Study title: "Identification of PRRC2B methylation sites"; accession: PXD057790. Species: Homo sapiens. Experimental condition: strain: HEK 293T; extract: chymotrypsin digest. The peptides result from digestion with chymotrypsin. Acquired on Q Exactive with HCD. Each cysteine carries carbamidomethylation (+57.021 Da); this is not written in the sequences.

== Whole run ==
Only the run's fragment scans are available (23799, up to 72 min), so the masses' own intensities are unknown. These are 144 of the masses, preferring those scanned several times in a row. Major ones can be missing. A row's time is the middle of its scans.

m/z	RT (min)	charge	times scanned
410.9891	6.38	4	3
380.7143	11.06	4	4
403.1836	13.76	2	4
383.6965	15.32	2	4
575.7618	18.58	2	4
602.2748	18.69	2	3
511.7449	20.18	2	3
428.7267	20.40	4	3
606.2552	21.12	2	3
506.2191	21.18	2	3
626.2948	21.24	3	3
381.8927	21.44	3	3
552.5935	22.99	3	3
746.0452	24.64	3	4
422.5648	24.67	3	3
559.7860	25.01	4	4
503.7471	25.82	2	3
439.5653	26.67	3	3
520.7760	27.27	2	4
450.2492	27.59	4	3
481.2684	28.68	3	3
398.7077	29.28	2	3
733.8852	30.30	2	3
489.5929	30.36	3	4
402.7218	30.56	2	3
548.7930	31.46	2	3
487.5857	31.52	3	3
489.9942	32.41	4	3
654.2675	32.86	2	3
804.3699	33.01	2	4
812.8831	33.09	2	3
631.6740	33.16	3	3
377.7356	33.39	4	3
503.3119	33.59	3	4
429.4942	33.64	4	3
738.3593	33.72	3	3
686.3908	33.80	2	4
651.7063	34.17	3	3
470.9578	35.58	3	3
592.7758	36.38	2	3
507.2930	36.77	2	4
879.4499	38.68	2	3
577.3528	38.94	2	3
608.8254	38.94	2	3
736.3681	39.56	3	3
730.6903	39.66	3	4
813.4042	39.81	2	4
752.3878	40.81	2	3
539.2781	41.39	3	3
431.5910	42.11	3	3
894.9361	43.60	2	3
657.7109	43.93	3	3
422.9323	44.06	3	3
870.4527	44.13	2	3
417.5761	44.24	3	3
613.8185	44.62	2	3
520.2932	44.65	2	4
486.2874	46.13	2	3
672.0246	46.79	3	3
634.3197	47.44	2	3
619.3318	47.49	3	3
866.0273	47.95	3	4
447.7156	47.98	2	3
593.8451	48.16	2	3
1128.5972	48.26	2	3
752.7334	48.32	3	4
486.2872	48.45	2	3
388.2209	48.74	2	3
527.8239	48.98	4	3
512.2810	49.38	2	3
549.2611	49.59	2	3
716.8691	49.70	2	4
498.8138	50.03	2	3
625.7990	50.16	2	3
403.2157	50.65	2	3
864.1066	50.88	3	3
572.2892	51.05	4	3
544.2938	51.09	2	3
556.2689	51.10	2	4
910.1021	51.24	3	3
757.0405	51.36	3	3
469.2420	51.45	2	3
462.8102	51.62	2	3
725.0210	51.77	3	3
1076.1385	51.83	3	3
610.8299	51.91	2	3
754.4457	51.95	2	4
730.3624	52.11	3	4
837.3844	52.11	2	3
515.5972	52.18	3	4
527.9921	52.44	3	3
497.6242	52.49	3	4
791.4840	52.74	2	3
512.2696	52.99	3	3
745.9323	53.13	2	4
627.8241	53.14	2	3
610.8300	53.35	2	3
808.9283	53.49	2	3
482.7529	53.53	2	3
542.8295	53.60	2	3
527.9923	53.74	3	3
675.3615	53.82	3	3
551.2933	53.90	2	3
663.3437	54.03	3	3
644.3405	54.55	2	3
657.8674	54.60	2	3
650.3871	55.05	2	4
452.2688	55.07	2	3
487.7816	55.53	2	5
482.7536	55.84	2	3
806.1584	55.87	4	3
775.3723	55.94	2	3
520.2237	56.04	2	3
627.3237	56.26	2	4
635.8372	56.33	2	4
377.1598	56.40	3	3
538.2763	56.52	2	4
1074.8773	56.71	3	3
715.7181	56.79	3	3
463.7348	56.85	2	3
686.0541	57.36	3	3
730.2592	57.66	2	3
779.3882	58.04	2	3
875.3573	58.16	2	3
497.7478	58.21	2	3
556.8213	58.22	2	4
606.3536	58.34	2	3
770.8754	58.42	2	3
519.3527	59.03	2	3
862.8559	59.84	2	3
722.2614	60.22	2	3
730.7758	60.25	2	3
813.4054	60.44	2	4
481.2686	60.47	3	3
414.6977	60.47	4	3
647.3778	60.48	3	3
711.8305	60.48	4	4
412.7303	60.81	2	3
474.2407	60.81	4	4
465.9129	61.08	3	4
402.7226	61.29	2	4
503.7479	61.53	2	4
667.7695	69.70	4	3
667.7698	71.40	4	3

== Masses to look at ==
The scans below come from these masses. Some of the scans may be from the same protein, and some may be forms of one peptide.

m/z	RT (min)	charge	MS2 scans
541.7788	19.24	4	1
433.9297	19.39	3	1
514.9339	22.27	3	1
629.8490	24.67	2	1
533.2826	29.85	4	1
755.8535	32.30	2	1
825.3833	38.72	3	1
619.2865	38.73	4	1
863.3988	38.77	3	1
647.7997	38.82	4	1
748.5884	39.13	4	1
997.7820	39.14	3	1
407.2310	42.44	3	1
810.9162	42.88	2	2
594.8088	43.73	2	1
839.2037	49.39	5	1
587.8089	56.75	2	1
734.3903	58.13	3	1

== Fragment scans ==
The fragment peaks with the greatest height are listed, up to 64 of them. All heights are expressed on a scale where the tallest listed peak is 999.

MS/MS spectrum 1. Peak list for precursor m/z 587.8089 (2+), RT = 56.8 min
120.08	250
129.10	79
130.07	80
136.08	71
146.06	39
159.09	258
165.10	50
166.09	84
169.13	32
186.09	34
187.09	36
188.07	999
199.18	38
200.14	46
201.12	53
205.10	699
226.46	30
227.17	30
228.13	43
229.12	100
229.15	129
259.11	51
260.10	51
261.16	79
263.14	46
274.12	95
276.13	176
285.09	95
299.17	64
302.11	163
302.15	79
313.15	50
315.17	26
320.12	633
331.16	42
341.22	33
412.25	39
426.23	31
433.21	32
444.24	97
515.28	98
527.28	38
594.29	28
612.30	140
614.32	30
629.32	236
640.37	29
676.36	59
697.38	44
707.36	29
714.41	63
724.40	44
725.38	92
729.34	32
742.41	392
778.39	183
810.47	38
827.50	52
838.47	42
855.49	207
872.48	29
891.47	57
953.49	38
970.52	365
Ranking:
1. KSDIANILDW | 99%
Source protein: Replication factor C subunit 5 (RFC5, P40937)
Peak assignments:
mz,ion
159.09,immonium W
186.09,AN internal
187.09,y1-H2O+
199.18,IL-CO internal
200.14,NI-CO internal
201.12,DI-CO internal
205.10,y1+
227.17,IL internal
228.13,NI internal
229.12,DI internal
299.17,IAN internal
302.11,y2-H2O+
313.15,b3-H2O+
315.17,b6++
320.12,y2+
331.16,b3+
341.22,NIL internal
412.25,IANI internal
426.23,b4-H2O+
433.21,y3+
444.24,b4+
515.28,b5+
612.30,b6-NH3+
629.32,b6+
714.41,a7+
724.40,b7-H2O+
725.38,b7-NH3+
742.41,b7+
827.50,a8+
838.47,b8-NH3+
855.49,b8+
953.49,b9-NH3+
970.52,b9+

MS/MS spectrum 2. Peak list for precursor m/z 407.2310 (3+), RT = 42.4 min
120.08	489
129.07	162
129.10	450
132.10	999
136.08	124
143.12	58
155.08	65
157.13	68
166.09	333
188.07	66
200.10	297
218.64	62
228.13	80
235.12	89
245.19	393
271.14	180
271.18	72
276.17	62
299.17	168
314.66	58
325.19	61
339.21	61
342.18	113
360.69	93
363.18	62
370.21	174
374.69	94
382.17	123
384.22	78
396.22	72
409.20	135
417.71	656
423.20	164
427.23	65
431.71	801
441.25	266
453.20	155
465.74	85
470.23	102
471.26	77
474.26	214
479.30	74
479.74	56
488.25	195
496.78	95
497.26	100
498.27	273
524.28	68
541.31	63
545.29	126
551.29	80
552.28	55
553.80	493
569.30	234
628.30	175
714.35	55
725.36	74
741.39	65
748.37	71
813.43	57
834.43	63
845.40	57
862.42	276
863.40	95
Ranking:
1. INEDRLPHLL | 99%
Source protein: Replication factor C subunit 5 (RFC5, P40937)
Peak assignments:
mz,ion
132.10,y1+
228.13,b2+
245.19,y2+
314.66,b5++
479.30,y4+
479.74,b8-NH3++
488.25,b8++
496.78,y8++
545.29,y9-NH3++
553.80,y9++
628.30,b5+
741.39,b6+

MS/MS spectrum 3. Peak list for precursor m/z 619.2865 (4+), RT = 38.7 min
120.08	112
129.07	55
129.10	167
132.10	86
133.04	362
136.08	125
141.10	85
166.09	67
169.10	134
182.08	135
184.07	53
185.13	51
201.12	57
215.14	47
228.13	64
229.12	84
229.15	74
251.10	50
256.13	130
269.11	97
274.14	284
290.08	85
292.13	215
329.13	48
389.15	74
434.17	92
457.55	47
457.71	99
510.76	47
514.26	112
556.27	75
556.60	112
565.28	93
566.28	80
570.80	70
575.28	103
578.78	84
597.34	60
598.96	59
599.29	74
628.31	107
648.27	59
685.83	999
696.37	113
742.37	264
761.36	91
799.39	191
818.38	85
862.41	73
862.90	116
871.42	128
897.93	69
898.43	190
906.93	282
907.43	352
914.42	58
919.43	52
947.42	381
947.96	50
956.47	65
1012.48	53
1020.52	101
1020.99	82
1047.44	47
Ranking:
1. VDGRHPHDIIDDINSGAVECPAS | 90%
Source protein: Large ribosomal subunit protein uL11 (RPL12, P30050)
Peak assignments:
mz,ion
129.07,GA internal
133.04,immonium C(cam)
141.10,PA-CO internal
169.10,PA internal
201.12,DI-CO internal
228.13,IN internal
229.12,DI internal
256.13,y3-H2O+
274.14,y3+
290.08,EC internal
329.13,CPA internal
389.15,VEC internal
434.17,y4+
457.55,b12+++
457.71,b8++
514.26,b9++
565.28,b5+
570.80,b10++
628.31,b11++
685.83,b12++
742.37,b13++
799.39,b7+
862.41,b16-H2O++
862.90,b16-NH3++
871.42,b16++
897.93,b17-H2O++
898.43,b17-NH3++
906.93,b17++
907.43,b17++ isotope
914.42,b8+
947.96,b18-NH3++
956.47,b18++
1012.48,b19-NH3++
1020.99,b19++

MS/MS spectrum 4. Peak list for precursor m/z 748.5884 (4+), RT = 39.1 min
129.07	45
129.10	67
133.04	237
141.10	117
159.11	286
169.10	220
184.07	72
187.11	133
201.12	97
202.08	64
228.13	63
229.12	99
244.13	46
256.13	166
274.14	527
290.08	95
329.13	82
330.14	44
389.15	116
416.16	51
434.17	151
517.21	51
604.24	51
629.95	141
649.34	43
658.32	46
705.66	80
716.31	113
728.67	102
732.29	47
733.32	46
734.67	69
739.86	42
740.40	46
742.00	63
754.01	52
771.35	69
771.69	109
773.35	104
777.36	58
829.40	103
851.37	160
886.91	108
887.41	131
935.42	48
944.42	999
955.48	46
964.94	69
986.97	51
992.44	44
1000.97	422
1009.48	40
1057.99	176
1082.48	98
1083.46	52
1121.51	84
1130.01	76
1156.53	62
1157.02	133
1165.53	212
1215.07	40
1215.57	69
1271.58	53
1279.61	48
Relative to scan 3, the neutral mass is about 517.21 Da heavier. Recurring here: scan 3's y3+ and y4+. Moved by the same mass, divided by the ion's charge: scan 3's b5+ to 1082.48 (b10+ here), b8++ to 716.31 (b13++ here), b10++ to 829.40 (b15++ here), b11++ to 886.91 (b16++ here), b12++ to 944.42 (b17++ here).
Ranking:
1. SVGCNVDGRHPHDIIDDINSGAVECPAS | 99%
Source protein: Large ribosomal subunit protein uL11 (RPL12, P30050)
Peak assignments:
mz,ion
129.07,GA internal
133.04,immonium C(cam)
159.11,a2+
169.10,b2-H2O+
184.07,NS-H2O internal
187.11,b2+
201.12,DI-CO internal
202.08,NS internal
228.13,IN internal
229.12,DI internal
244.13,b3+
256.13,y3-H2O+
274.14,y3+
290.08,EC internal
329.13,CPA internal
330.14,NSGA internal
389.15,VEC internal
416.16,y4-H2O+
434.17,y4+
629.95,b17+++
705.66,b19+++
716.31,b13++
732.29,b7+
733.32,y7+
734.67,b20+++
754.01,y21+++
777.36,b22+++
829.40,b15++
886.91,b16++
887.41,b16++ isotope
935.42,b17-H2O++
944.42,b17++
1000.97,b18++
1057.99,b19++
1082.48,b10+
1121.51,b21-NH3++
1130.01,b21++
1156.53,b22-H2O++
1157.02,b22-NH3++
1165.53,b22++
1215.07,b23++
1215.57,b23++ isotope

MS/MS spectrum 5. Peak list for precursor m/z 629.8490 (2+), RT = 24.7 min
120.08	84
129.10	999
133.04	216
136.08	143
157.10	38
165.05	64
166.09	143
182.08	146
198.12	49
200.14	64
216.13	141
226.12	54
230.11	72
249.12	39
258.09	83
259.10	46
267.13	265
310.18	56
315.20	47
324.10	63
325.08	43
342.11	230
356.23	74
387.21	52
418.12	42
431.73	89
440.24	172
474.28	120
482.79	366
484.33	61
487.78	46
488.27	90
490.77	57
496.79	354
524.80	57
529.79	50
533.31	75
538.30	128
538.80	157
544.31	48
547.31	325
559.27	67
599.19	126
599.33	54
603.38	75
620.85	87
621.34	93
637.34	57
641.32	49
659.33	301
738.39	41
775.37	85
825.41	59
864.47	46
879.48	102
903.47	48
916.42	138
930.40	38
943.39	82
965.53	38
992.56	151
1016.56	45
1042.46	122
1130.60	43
Ranking:
1. KNIKHSGNITF | 99%
Source protein: Large ribosomal subunit protein uL11 (RPL12, P30050)
Peak assignments:
mz,ion
120.08,immonium F
166.09,y1+
226.12,b2-NH3+
249.12,y2-H2O+
259.10,SGN internal
267.13,y2+
356.23,b3+
431.73,b8-NH3++
440.24,b8++
484.33,b4+
487.78,b9-H2O++
488.27,b9-NH3++
496.79,b9++
538.30,b10-H2O++
538.80,b10-NH3++
547.31,b10++
603.38,b5-H2O+
620.85,p-H2O++
621.34,p-NH3++
775.37,y7+
879.48,b8+
903.47,y8+
992.56,b9+
1016.56,y9+
1130.60,y10+

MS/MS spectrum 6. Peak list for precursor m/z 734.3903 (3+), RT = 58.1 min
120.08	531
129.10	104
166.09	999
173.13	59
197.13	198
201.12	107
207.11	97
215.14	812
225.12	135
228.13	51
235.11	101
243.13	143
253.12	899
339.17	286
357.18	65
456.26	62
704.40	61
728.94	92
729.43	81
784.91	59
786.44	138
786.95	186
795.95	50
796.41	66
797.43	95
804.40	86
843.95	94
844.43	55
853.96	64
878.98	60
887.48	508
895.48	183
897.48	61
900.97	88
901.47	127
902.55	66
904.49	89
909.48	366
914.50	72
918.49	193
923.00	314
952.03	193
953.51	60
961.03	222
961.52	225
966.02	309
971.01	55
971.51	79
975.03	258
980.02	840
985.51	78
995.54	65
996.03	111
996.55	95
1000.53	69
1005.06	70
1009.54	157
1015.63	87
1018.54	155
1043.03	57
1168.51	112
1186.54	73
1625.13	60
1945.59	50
Ranking:
1. ELNASDDRGIDIIRGPILSF | 99%
Source protein: Replication factor C subunit 5 (RFC5, P40937)
Peak assignments:
mz,ion
120.08,immonium F
166.09,y1+
173.13,LS-CO internal
201.12,LS internal
215.14,a2+
225.12,b2-H2O+
228.13,LN internal
235.11,y2-H2O+
243.13,b2+
253.12,y2+
339.17,b3-H2O+
357.18,b3+
728.94,y13++
784.91,b14++
786.44,y14++
786.95,y14++ isotope
804.40,b15-H2O++
843.95,y15++
887.48,y16++
902.55,y8+
909.48,b17-H2O++
918.49,b17++
923.00,y17++
966.02,b18-H2O++
971.01,y18-H2O++
971.51,y18-NH3++
975.03,b18++
980.02,y18++
1009.54,b19-H2O++
1015.63,y9+
1018.54,b19++
1168.51,b11-H2O+
1186.54,b11+

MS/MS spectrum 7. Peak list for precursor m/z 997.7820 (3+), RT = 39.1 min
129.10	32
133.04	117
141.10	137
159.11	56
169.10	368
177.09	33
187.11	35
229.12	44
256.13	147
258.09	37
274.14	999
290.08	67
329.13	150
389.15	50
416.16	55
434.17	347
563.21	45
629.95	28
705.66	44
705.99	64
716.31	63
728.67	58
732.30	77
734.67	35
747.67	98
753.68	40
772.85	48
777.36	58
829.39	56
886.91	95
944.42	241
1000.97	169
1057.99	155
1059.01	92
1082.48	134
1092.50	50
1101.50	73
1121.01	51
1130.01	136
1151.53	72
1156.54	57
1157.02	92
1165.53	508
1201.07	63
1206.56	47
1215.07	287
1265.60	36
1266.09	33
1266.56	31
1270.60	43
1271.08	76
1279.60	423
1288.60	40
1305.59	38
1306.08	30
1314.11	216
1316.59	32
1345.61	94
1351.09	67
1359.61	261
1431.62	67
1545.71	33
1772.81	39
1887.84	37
Same neutral mass as scan 4, in a different charge state and at about the same time. The peaks in common include that scan's b17++, b18++, b19++, b21++, b22++, b23++, y3+ and y4+.
Ranking:
1. SVGCNVDGRHPHDIIDDINSGAVECPAS | 99%
Source protein: Large ribosomal subunit protein uL11 (RPL12, P30050)
Peak assignments:
mz,ion
133.04,immonium C(cam)
159.11,a2+
169.10,b2-H2O+
177.09,y2+
187.11,b2+
229.12,DI internal
256.13,y3-H2O+
258.09,CP internal
274.14,y3+
290.08,EC internal
329.13,CPA internal
389.15,VEC internal
416.16,y4-H2O+
434.17,y4+
563.21,y5+
716.31,b13++
732.30,b7+
772.85,b14++
829.39,b15++
886.91,b16++
944.42,b17++
1000.97,b18++
1057.99,b19++
1082.48,b10+
1092.50,b20-H2O++
1101.50,b20++
1121.01,b21-H2O++
1130.01,b21++
1156.54,b22-H2O++
1157.02,b22-NH3++
1165.53,b22++
1206.56,b23-NH3++
1215.07,b23++
1271.08,b24-NH3++
1279.60,b24++
1288.60,a12+
1316.59,b12+
1351.09,b25-NH3++
1359.61,b25++
1431.62,b13+
1772.81,b16+
1887.84,b17+

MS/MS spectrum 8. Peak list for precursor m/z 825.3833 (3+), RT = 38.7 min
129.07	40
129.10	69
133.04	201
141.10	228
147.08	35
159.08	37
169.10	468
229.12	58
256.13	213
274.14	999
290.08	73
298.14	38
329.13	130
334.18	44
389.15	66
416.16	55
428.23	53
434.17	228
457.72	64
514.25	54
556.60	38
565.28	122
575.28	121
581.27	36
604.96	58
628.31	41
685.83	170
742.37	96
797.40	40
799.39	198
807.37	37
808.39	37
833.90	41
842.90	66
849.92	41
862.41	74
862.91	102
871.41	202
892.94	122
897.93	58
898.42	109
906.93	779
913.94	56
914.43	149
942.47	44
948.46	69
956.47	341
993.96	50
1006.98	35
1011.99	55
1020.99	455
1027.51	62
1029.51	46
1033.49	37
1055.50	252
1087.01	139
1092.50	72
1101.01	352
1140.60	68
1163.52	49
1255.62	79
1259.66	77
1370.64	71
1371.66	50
Same neutral mass as scan 3, in a different charge state and at about the same time. The peaks in common include scan 3's b12++, b13++, b16++, b17++, b18++, b19++, y3+ and y4+.
Ranking:
1. VDGRHPHDIIDDINSGAVECPAS | 99%
Source protein: Large ribosomal subunit protein uL11 (RPL12, P30050)
Peak assignments:
mz,ion
129.07,GA internal
133.04,immonium C(cam)
141.10,PA-CO internal
159.08,y2-H2O+
169.10,PA internal
229.12,DI internal
256.13,y3-H2O+
274.14,y3+
290.08,EC internal
329.13,CPA internal
389.15,VEC internal
416.16,y4-H2O+
428.23,b4+
434.17,y4+
457.72,b8++
514.25,b9++
565.28,b5+
628.31,b11++
685.83,b12++
742.37,b13++
799.39,b7+
833.90,b15-H2O++
842.90,b15++
862.41,b16-H2O++
862.91,b16-NH3++
871.41,b16++
897.93,b17-H2O++
898.42,b17-NH3++
906.93,b17++
914.43,b8+
956.47,b18++
1011.99,b19-H2O++
1020.99,b19++
1027.51,b9+
1092.50,b20-NH3++
1101.01,b20++
1140.60,b10+
1255.62,b11+
1370.64,b12+

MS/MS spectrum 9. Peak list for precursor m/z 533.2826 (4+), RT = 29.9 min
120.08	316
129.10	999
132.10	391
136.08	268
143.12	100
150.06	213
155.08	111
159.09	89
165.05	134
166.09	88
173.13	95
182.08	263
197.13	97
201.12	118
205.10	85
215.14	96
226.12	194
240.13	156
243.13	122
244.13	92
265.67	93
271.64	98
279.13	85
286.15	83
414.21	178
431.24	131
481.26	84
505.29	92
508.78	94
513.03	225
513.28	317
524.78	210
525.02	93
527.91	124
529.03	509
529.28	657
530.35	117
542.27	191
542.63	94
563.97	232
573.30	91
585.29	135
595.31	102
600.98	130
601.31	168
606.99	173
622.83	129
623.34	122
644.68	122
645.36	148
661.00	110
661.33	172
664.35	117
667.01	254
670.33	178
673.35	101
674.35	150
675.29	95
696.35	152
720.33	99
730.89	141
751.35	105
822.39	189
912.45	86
Ranking:
1. REQQQIEKEIKEKDSEL | 99%
Source protein: Structural maintenance of chromosomes protein 1A (SMC1A, Q14683)
Peak assignments:
mz,ion
132.10,y1+
243.13,y2-H2O+
271.64,b4++
286.15,b2+
414.21,b3+
481.26,y8++
529.03,p-NH3++++
529.28,p-NH3++++ isotope
542.27,b4+
573.30,y5-H2O+
585.29,b9++
601.31,y10-NH3++
667.01,b16+++
670.33,b5+
674.35,y11++
720.33,y6+
730.89,y12++
912.45,b7+

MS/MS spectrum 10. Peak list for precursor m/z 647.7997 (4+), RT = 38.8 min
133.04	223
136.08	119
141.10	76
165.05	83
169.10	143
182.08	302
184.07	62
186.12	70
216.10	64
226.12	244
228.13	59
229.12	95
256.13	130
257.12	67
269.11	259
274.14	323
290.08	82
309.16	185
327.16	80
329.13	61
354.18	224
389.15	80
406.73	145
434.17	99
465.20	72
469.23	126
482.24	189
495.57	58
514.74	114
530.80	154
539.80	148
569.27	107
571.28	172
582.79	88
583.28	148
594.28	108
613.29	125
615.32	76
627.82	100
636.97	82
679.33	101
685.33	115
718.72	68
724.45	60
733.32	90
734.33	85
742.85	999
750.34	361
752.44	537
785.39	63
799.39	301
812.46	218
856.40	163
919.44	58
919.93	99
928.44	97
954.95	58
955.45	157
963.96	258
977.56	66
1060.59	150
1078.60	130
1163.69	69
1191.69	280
Against scan 8, the neutral mass is about 114.04 Da heavier. Shared peaks include scan 8's y3+ and y4+. Moved by the same mass, divided by the ion's charge: that scan's b5+ to 679.33 (b6+ here), b8++ to 514.74 (b9++ here), b9++ to 571.28 (b10++ here), b11++ to 685.33 (b12++ here), b12++ to 742.85 (b13++ here).
Ranking:
1. NVDGRHPHDIIDDINSGAVECPAS | 99%
Source protein: Large ribosomal subunit protein uL11 (RPL12, P30050)
Peak assignments:
mz,ion
133.04,immonium C(cam)
186.12,a2+
216.10,SGA internal
228.13,GAV internal
256.13,y3-H2O+
274.14,y3+
329.13,CPA internal
389.15,VEC internal
434.17,y4+
495.57,b13+++
514.74,b9++
571.28,b10++
627.82,b11++
679.33,b6+
685.33,b12++
733.32,y7+
734.33,b13-NH3++
742.85,b13++
799.39,b14++
919.44,b17-H2O++
919.93,b17-NH3++
928.44,b17++
954.95,b18-H2O++
963.96,b18++

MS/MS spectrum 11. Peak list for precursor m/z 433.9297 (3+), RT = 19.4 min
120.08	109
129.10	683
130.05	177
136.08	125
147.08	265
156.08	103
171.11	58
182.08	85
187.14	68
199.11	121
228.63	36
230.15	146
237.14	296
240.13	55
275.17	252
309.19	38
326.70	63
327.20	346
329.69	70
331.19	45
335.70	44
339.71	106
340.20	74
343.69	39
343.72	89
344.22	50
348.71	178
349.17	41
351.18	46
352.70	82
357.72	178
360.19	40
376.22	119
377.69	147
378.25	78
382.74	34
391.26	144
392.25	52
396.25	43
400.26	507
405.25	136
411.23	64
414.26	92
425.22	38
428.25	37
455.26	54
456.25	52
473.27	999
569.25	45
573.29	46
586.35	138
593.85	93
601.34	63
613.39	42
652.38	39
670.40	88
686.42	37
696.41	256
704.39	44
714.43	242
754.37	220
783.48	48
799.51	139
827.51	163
Ranking: no confident match

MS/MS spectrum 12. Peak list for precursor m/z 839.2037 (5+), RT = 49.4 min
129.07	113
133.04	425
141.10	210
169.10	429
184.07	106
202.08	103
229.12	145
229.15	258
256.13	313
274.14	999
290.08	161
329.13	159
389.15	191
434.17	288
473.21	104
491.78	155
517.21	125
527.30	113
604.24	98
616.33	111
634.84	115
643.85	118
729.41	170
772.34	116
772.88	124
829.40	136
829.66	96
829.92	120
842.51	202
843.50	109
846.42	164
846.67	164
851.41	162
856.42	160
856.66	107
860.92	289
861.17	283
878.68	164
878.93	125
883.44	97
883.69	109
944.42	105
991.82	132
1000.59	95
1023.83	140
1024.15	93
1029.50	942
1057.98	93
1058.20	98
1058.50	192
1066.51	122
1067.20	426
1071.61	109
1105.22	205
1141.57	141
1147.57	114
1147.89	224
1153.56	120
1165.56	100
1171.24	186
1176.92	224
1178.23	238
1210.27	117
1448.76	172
Ranking:
1. SGTIKEILGTAQSVGCNVDGRHPHDIIDDINSGAVECPAS with an M+2 precursor | 80%
2. SGTIKEILGTAQSVGCN[Deamidated]VDGRHPHDIIDDINSGAVECPAS with an M+1 precursor | 5%
A deamidated peptide is hard to tell from a heavier isotope of the unmodified one.
Source protein: Large ribosomal subunit protein uL11 (RPL12, P30050)
Peak assignments under the best match:
mz,ion
133.04,immonium C(cam)
256.13,y3-H2O+
274.14,y3+
329.13,CPA internal
389.15,VEC internal
434.17,y4+
491.78,b10-H2O++
527.30,b11-H2O++
616.33,b6+
634.84,b13-H2O++
643.85,b13++
729.41,b7+
772.34,y8-H2O+
842.51,b8+
1029.50,b29+++
1067.20,b30+++
1071.61,b11+
1105.22,b31+++
1176.92,b34+++

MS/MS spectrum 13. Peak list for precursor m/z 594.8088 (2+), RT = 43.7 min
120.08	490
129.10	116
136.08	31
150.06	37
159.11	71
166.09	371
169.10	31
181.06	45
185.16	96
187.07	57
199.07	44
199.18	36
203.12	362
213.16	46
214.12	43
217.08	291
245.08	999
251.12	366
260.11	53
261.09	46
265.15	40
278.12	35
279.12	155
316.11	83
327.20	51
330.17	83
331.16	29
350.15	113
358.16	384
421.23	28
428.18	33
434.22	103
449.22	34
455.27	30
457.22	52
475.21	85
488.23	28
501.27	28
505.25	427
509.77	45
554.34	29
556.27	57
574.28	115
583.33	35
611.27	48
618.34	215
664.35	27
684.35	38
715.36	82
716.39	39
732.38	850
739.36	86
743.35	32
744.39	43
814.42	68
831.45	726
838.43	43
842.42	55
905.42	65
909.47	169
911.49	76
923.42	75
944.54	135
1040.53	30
Ranking:
1. DEIVNIARQM | 90%
Source protein: Large ribosomal subunit protein uL11 (RPL12, P30050)
Peak assignments:
mz,ion
150.06,y1+
185.16,IV-CO internal
213.16,IV internal
214.12,VN internal
217.08,a2+
245.08,b2+
260.11,y2-H2O+
261.09,y2-NH3+
278.12,y2+
327.20,IVN internal
330.17,a3+
358.16,b3+
434.22,y3+
455.27,NIAR internal
457.22,b4+
488.23,y4-NH3+
505.25,y4+
618.34,y5+
684.35,b6+
715.36,y6-NH3+
732.38,y6+
814.42,y7-NH3+
831.45,y7+
911.49,b8+
944.54,y8+

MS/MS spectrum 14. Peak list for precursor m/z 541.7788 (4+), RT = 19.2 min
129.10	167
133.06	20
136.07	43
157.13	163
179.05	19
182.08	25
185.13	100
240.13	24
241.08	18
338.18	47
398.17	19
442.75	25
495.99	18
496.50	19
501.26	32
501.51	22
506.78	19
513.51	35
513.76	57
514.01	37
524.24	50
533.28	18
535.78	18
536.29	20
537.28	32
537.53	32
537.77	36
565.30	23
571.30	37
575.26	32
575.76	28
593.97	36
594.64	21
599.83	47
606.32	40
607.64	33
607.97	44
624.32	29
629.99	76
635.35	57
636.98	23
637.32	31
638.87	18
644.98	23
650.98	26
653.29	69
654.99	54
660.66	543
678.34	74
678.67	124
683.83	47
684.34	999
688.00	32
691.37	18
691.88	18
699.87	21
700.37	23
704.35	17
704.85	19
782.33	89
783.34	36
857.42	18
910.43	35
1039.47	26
Ranking:
1. IAAERKEAKQEKEEADRY | 99%
Source protein: Structural maintenance of chromosomes protein 1A (SMC1A, Q14683)
Peak assignments:
mz,ion
136.07,immonium Y
157.13,a2+
182.08,y1+
185.13,b2+
338.18,y2+
513.51,y17++++
513.76,y17++++ isotope
514.01,y17++++ 2nd isotope
524.24,y4+
537.28,p-H2O++++
537.53,p-NH3++++
537.77,p-NH3++++ isotope
571.30,b15+++
575.26,y9-H2O++
575.76,y9-NH3++
593.97,y14+++
636.98,y15+++
637.32,y15+++ isotope
653.29,y5+
660.66,y16+++
683.83,y11++
684.34,y17+++
691.88,b12++
782.33,y6+
910.43,y7+
1039.47,y8+

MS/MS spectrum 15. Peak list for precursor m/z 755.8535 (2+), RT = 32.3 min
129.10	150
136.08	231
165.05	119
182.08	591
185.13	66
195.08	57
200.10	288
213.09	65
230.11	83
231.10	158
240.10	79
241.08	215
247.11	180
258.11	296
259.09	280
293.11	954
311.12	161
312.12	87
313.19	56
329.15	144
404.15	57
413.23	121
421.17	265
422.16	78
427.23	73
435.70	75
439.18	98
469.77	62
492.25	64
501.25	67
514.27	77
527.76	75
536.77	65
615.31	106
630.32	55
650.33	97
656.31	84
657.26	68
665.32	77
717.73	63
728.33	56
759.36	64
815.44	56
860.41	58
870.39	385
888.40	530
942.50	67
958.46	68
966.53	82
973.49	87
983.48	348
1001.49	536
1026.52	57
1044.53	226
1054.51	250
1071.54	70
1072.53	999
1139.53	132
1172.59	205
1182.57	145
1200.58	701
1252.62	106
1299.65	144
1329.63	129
Ranking:
1. EEISRSGELAQEY | 99%
Source protein: Structural maintenance of chromosomes protein 1A (SMC1A, Q14683)
Peak assignments:
mz,ion
136.08,immonium Y
182.08,y1+
185.13,LA internal
200.10,AQ internal
230.11,QE-CO internal
231.10,a2+
240.10,QE-H2O internal
241.08,b2-H2O+
258.11,QE internal
259.09,b2+
293.11,y2-H2O+
311.12,y2+
313.19,LAQ internal
329.15,AQE internal
421.17,y3-H2O+
422.16,y3-NH3+
435.70,b8-H2O++
439.18,y3+
492.25,b9-H2O++
501.25,b9++
527.76,b10-H2O++
536.77,b10++
615.31,b5+
656.31,b12-H2O++
665.32,b12++
759.36,b7+
860.41,a8+
870.39,b8-H2O+
888.40,b8+
973.49,a9+
983.48,b9-H2O+
1001.49,b9+
1044.53,a10+
1054.51,b10-H2O+
1072.53,b10+
1139.53,y10+
1172.59,a11+
1182.57,b11-H2O+
1200.58,b11+
1252.62,y11+
1329.63,b12+

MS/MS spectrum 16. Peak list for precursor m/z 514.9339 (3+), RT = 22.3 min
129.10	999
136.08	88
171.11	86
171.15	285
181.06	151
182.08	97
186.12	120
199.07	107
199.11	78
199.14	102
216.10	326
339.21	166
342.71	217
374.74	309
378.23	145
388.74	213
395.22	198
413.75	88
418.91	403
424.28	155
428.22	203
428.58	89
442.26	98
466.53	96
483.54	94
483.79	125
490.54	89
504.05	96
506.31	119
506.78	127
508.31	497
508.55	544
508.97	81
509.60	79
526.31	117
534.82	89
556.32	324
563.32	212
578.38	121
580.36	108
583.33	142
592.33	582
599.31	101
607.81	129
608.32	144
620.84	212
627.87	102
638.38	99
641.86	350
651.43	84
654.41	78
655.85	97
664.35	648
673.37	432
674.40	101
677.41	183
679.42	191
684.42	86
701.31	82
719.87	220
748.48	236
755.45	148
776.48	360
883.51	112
Ranking:
1. SQSDLEQTKTRHL | 99%
Source protein: Structural maintenance of chromosomes protein 1A (SMC1A, Q14683)
Peak assignments:
mz,ion
199.07,b2-NH3+
216.10,b2+
378.23,y6++
442.26,y7++
506.78,y8++
508.31,y4-H2O+
526.31,y4+
563.32,y9++
620.84,y10++
654.41,y5+
655.85,y11-NH3++
664.35,y11++
719.87,y12-NH3++
755.45,y6+
883.51,y7+

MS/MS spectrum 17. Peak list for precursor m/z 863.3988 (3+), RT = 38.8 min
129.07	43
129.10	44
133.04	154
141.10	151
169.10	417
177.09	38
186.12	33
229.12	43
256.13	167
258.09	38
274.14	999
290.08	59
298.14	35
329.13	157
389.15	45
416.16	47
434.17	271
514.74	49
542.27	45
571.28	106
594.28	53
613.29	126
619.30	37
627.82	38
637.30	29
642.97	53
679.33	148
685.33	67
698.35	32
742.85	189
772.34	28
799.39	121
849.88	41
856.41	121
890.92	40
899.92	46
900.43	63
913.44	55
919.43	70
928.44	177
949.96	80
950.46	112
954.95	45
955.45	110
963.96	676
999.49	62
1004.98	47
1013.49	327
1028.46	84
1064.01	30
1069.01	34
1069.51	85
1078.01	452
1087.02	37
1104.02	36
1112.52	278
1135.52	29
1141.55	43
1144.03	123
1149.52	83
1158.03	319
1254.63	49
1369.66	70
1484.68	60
The same neutral mass as scan 10, in a different charge state and at about the same time. The peaks in common include scan 10's b11++, b12++, b13++, b14++, b17++, b18++, y3+ and y4+.
Ranking:
1. NVDGRHPHDIIDDINSGAVECPAS | 99%
Source protein: Large ribosomal subunit protein uL11 (RPL12, P30050)
Peak assignments:
mz,ion
129.07,GA internal
133.04,immonium C(cam)
141.10,PA-CO internal
169.10,PA internal
177.09,y2+
186.12,a2+
229.12,DI internal
256.13,y3-H2O+
258.09,CP internal
274.14,y3+
290.08,EC internal
329.13,CPA internal
389.15,VEC internal
416.16,y4-H2O+
434.17,y4+
514.74,b9++
542.27,b5+
571.28,b10++
627.82,b11++
679.33,b6+
685.33,b12++
742.85,b13++
799.39,b14++
856.41,b15++
890.92,b16-H2O++
899.92,b16++
900.43,b16++ isotope
913.44,b8+
919.43,b17-H2O++
928.44,b17++
954.95,b18-H2O++
963.96,b18++
1004.98,b19-NH3++
1013.49,b19++
1028.46,b9+
1069.01,b20-H2O++
1069.51,b20-NH3++
1078.01,b20++
1141.55,b10+
1149.52,b21-NH3++
1158.03,b21++
1254.63,b11+
1369.66,b12+
1484.68,b13+

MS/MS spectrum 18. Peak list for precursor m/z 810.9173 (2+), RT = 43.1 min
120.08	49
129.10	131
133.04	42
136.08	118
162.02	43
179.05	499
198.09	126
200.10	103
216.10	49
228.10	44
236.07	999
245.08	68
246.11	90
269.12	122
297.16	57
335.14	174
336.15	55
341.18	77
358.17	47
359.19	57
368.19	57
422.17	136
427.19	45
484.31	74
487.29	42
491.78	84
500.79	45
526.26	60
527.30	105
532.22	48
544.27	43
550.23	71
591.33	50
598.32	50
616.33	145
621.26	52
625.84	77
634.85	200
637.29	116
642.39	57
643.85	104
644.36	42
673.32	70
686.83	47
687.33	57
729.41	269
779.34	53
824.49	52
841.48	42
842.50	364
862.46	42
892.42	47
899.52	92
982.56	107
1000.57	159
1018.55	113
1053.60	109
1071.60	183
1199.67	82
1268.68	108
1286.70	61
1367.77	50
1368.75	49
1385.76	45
Ranking:
1. SGTIKEILGTAQSVGC | 99%
Source protein: Large ribosomal subunit protein uL11 (RPL12, P30050)
Peak assignments:
mz,ion
133.04,immonium C(cam)
179.05,y1+
198.09,QS-H2O internal
200.10,AQ internal
216.10,QS internal
228.10,b3-H2O+
236.07,y2+
246.11,b3+
335.14,y3+
341.18,b4-H2O+
358.17,GTAQ internal
359.19,b4+
422.17,y4+
484.31,IKEI internal
491.78,b10-H2O++
500.79,b10++
527.30,b11-H2O++
532.22,y5-H2O+
550.23,y5+
591.33,b12-H2O++
598.32,b6-H2O+
616.33,b6+
621.26,y6+
634.85,b13-H2O++
643.85,b13++
729.41,b7+
779.34,y8+
824.49,b8-H2O+
842.50,b8+
892.42,y9+
899.52,b9+
982.56,b10-H2O+
1000.57,b10+
1053.60,b11-H2O+
1071.60,b11+
1199.67,b12+
1268.68,b13-H2O+
1286.70,b13+
1385.76,b14+

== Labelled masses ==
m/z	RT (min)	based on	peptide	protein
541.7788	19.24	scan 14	IAAERKEAKQEKEEADRY	SMC1A
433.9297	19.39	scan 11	unassigned	-
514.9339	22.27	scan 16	SQSDLEQTKTRHL	SMC1A
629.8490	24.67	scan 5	KNIKHSGNITF	RPL12
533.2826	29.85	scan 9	REQQQIEKEIKEKDSEL	SMC1A
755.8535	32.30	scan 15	EEISRSGELAQEY	SMC1A
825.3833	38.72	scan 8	VDGRHPHDIIDDINSGAVECPAS	RPL12
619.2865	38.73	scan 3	VDGRHPHDIIDDINSGAVECPAS	RPL12
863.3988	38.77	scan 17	NVDGRHPHDIIDDINSGAVECPAS	RPL12
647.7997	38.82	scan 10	NVDGRHPHDIIDDINSGAVECPAS	RPL12
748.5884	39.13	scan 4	SVGCNVDGRHPHDIIDDINSGAVECPAS	RPL12
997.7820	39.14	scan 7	SVGCNVDGRHPHDIIDDINSGAVECPAS	RPL12
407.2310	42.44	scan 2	INEDRLPHLL	RFC5
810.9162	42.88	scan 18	SGTIKEILGTAQSVGC	RPL12
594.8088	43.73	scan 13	DEIVNIARQM	RPL12
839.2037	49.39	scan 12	SGTIKEILGTAQSVGCNVDGRHPHDIIDDINSGAVECPAS with an M+2 precursor (uncertain)	RPL12
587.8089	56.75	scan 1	KSDIANILDW	RFC5
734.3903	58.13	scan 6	ELNASDDRGIDIIRGPILSF	RFC5

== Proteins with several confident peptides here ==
- Scans 1, 2 and 6: 3 peptides of Replication factor C subunit 5 (RFC5, P40937). These scans cover residues 48-57, 89-108 and 244-253 of its 340 residues.
- Scans 3, 4, 5, 7, 8, 10, 12, 13, 17 and 18: 7 peptides of Large ribosomal subunit protein uL11 (RPL12, P30050). These scans cover residues 96-116 and 126-165 of its 165 residues.
- Scans 9, 14, 15 and 16: 4 peptides of Structural maintenance of chromosomes protein 1A (SMC1A, Q14683). These scans cover residues 156-168, 192-209, 275-291 and 715-727 of its 1233 residues.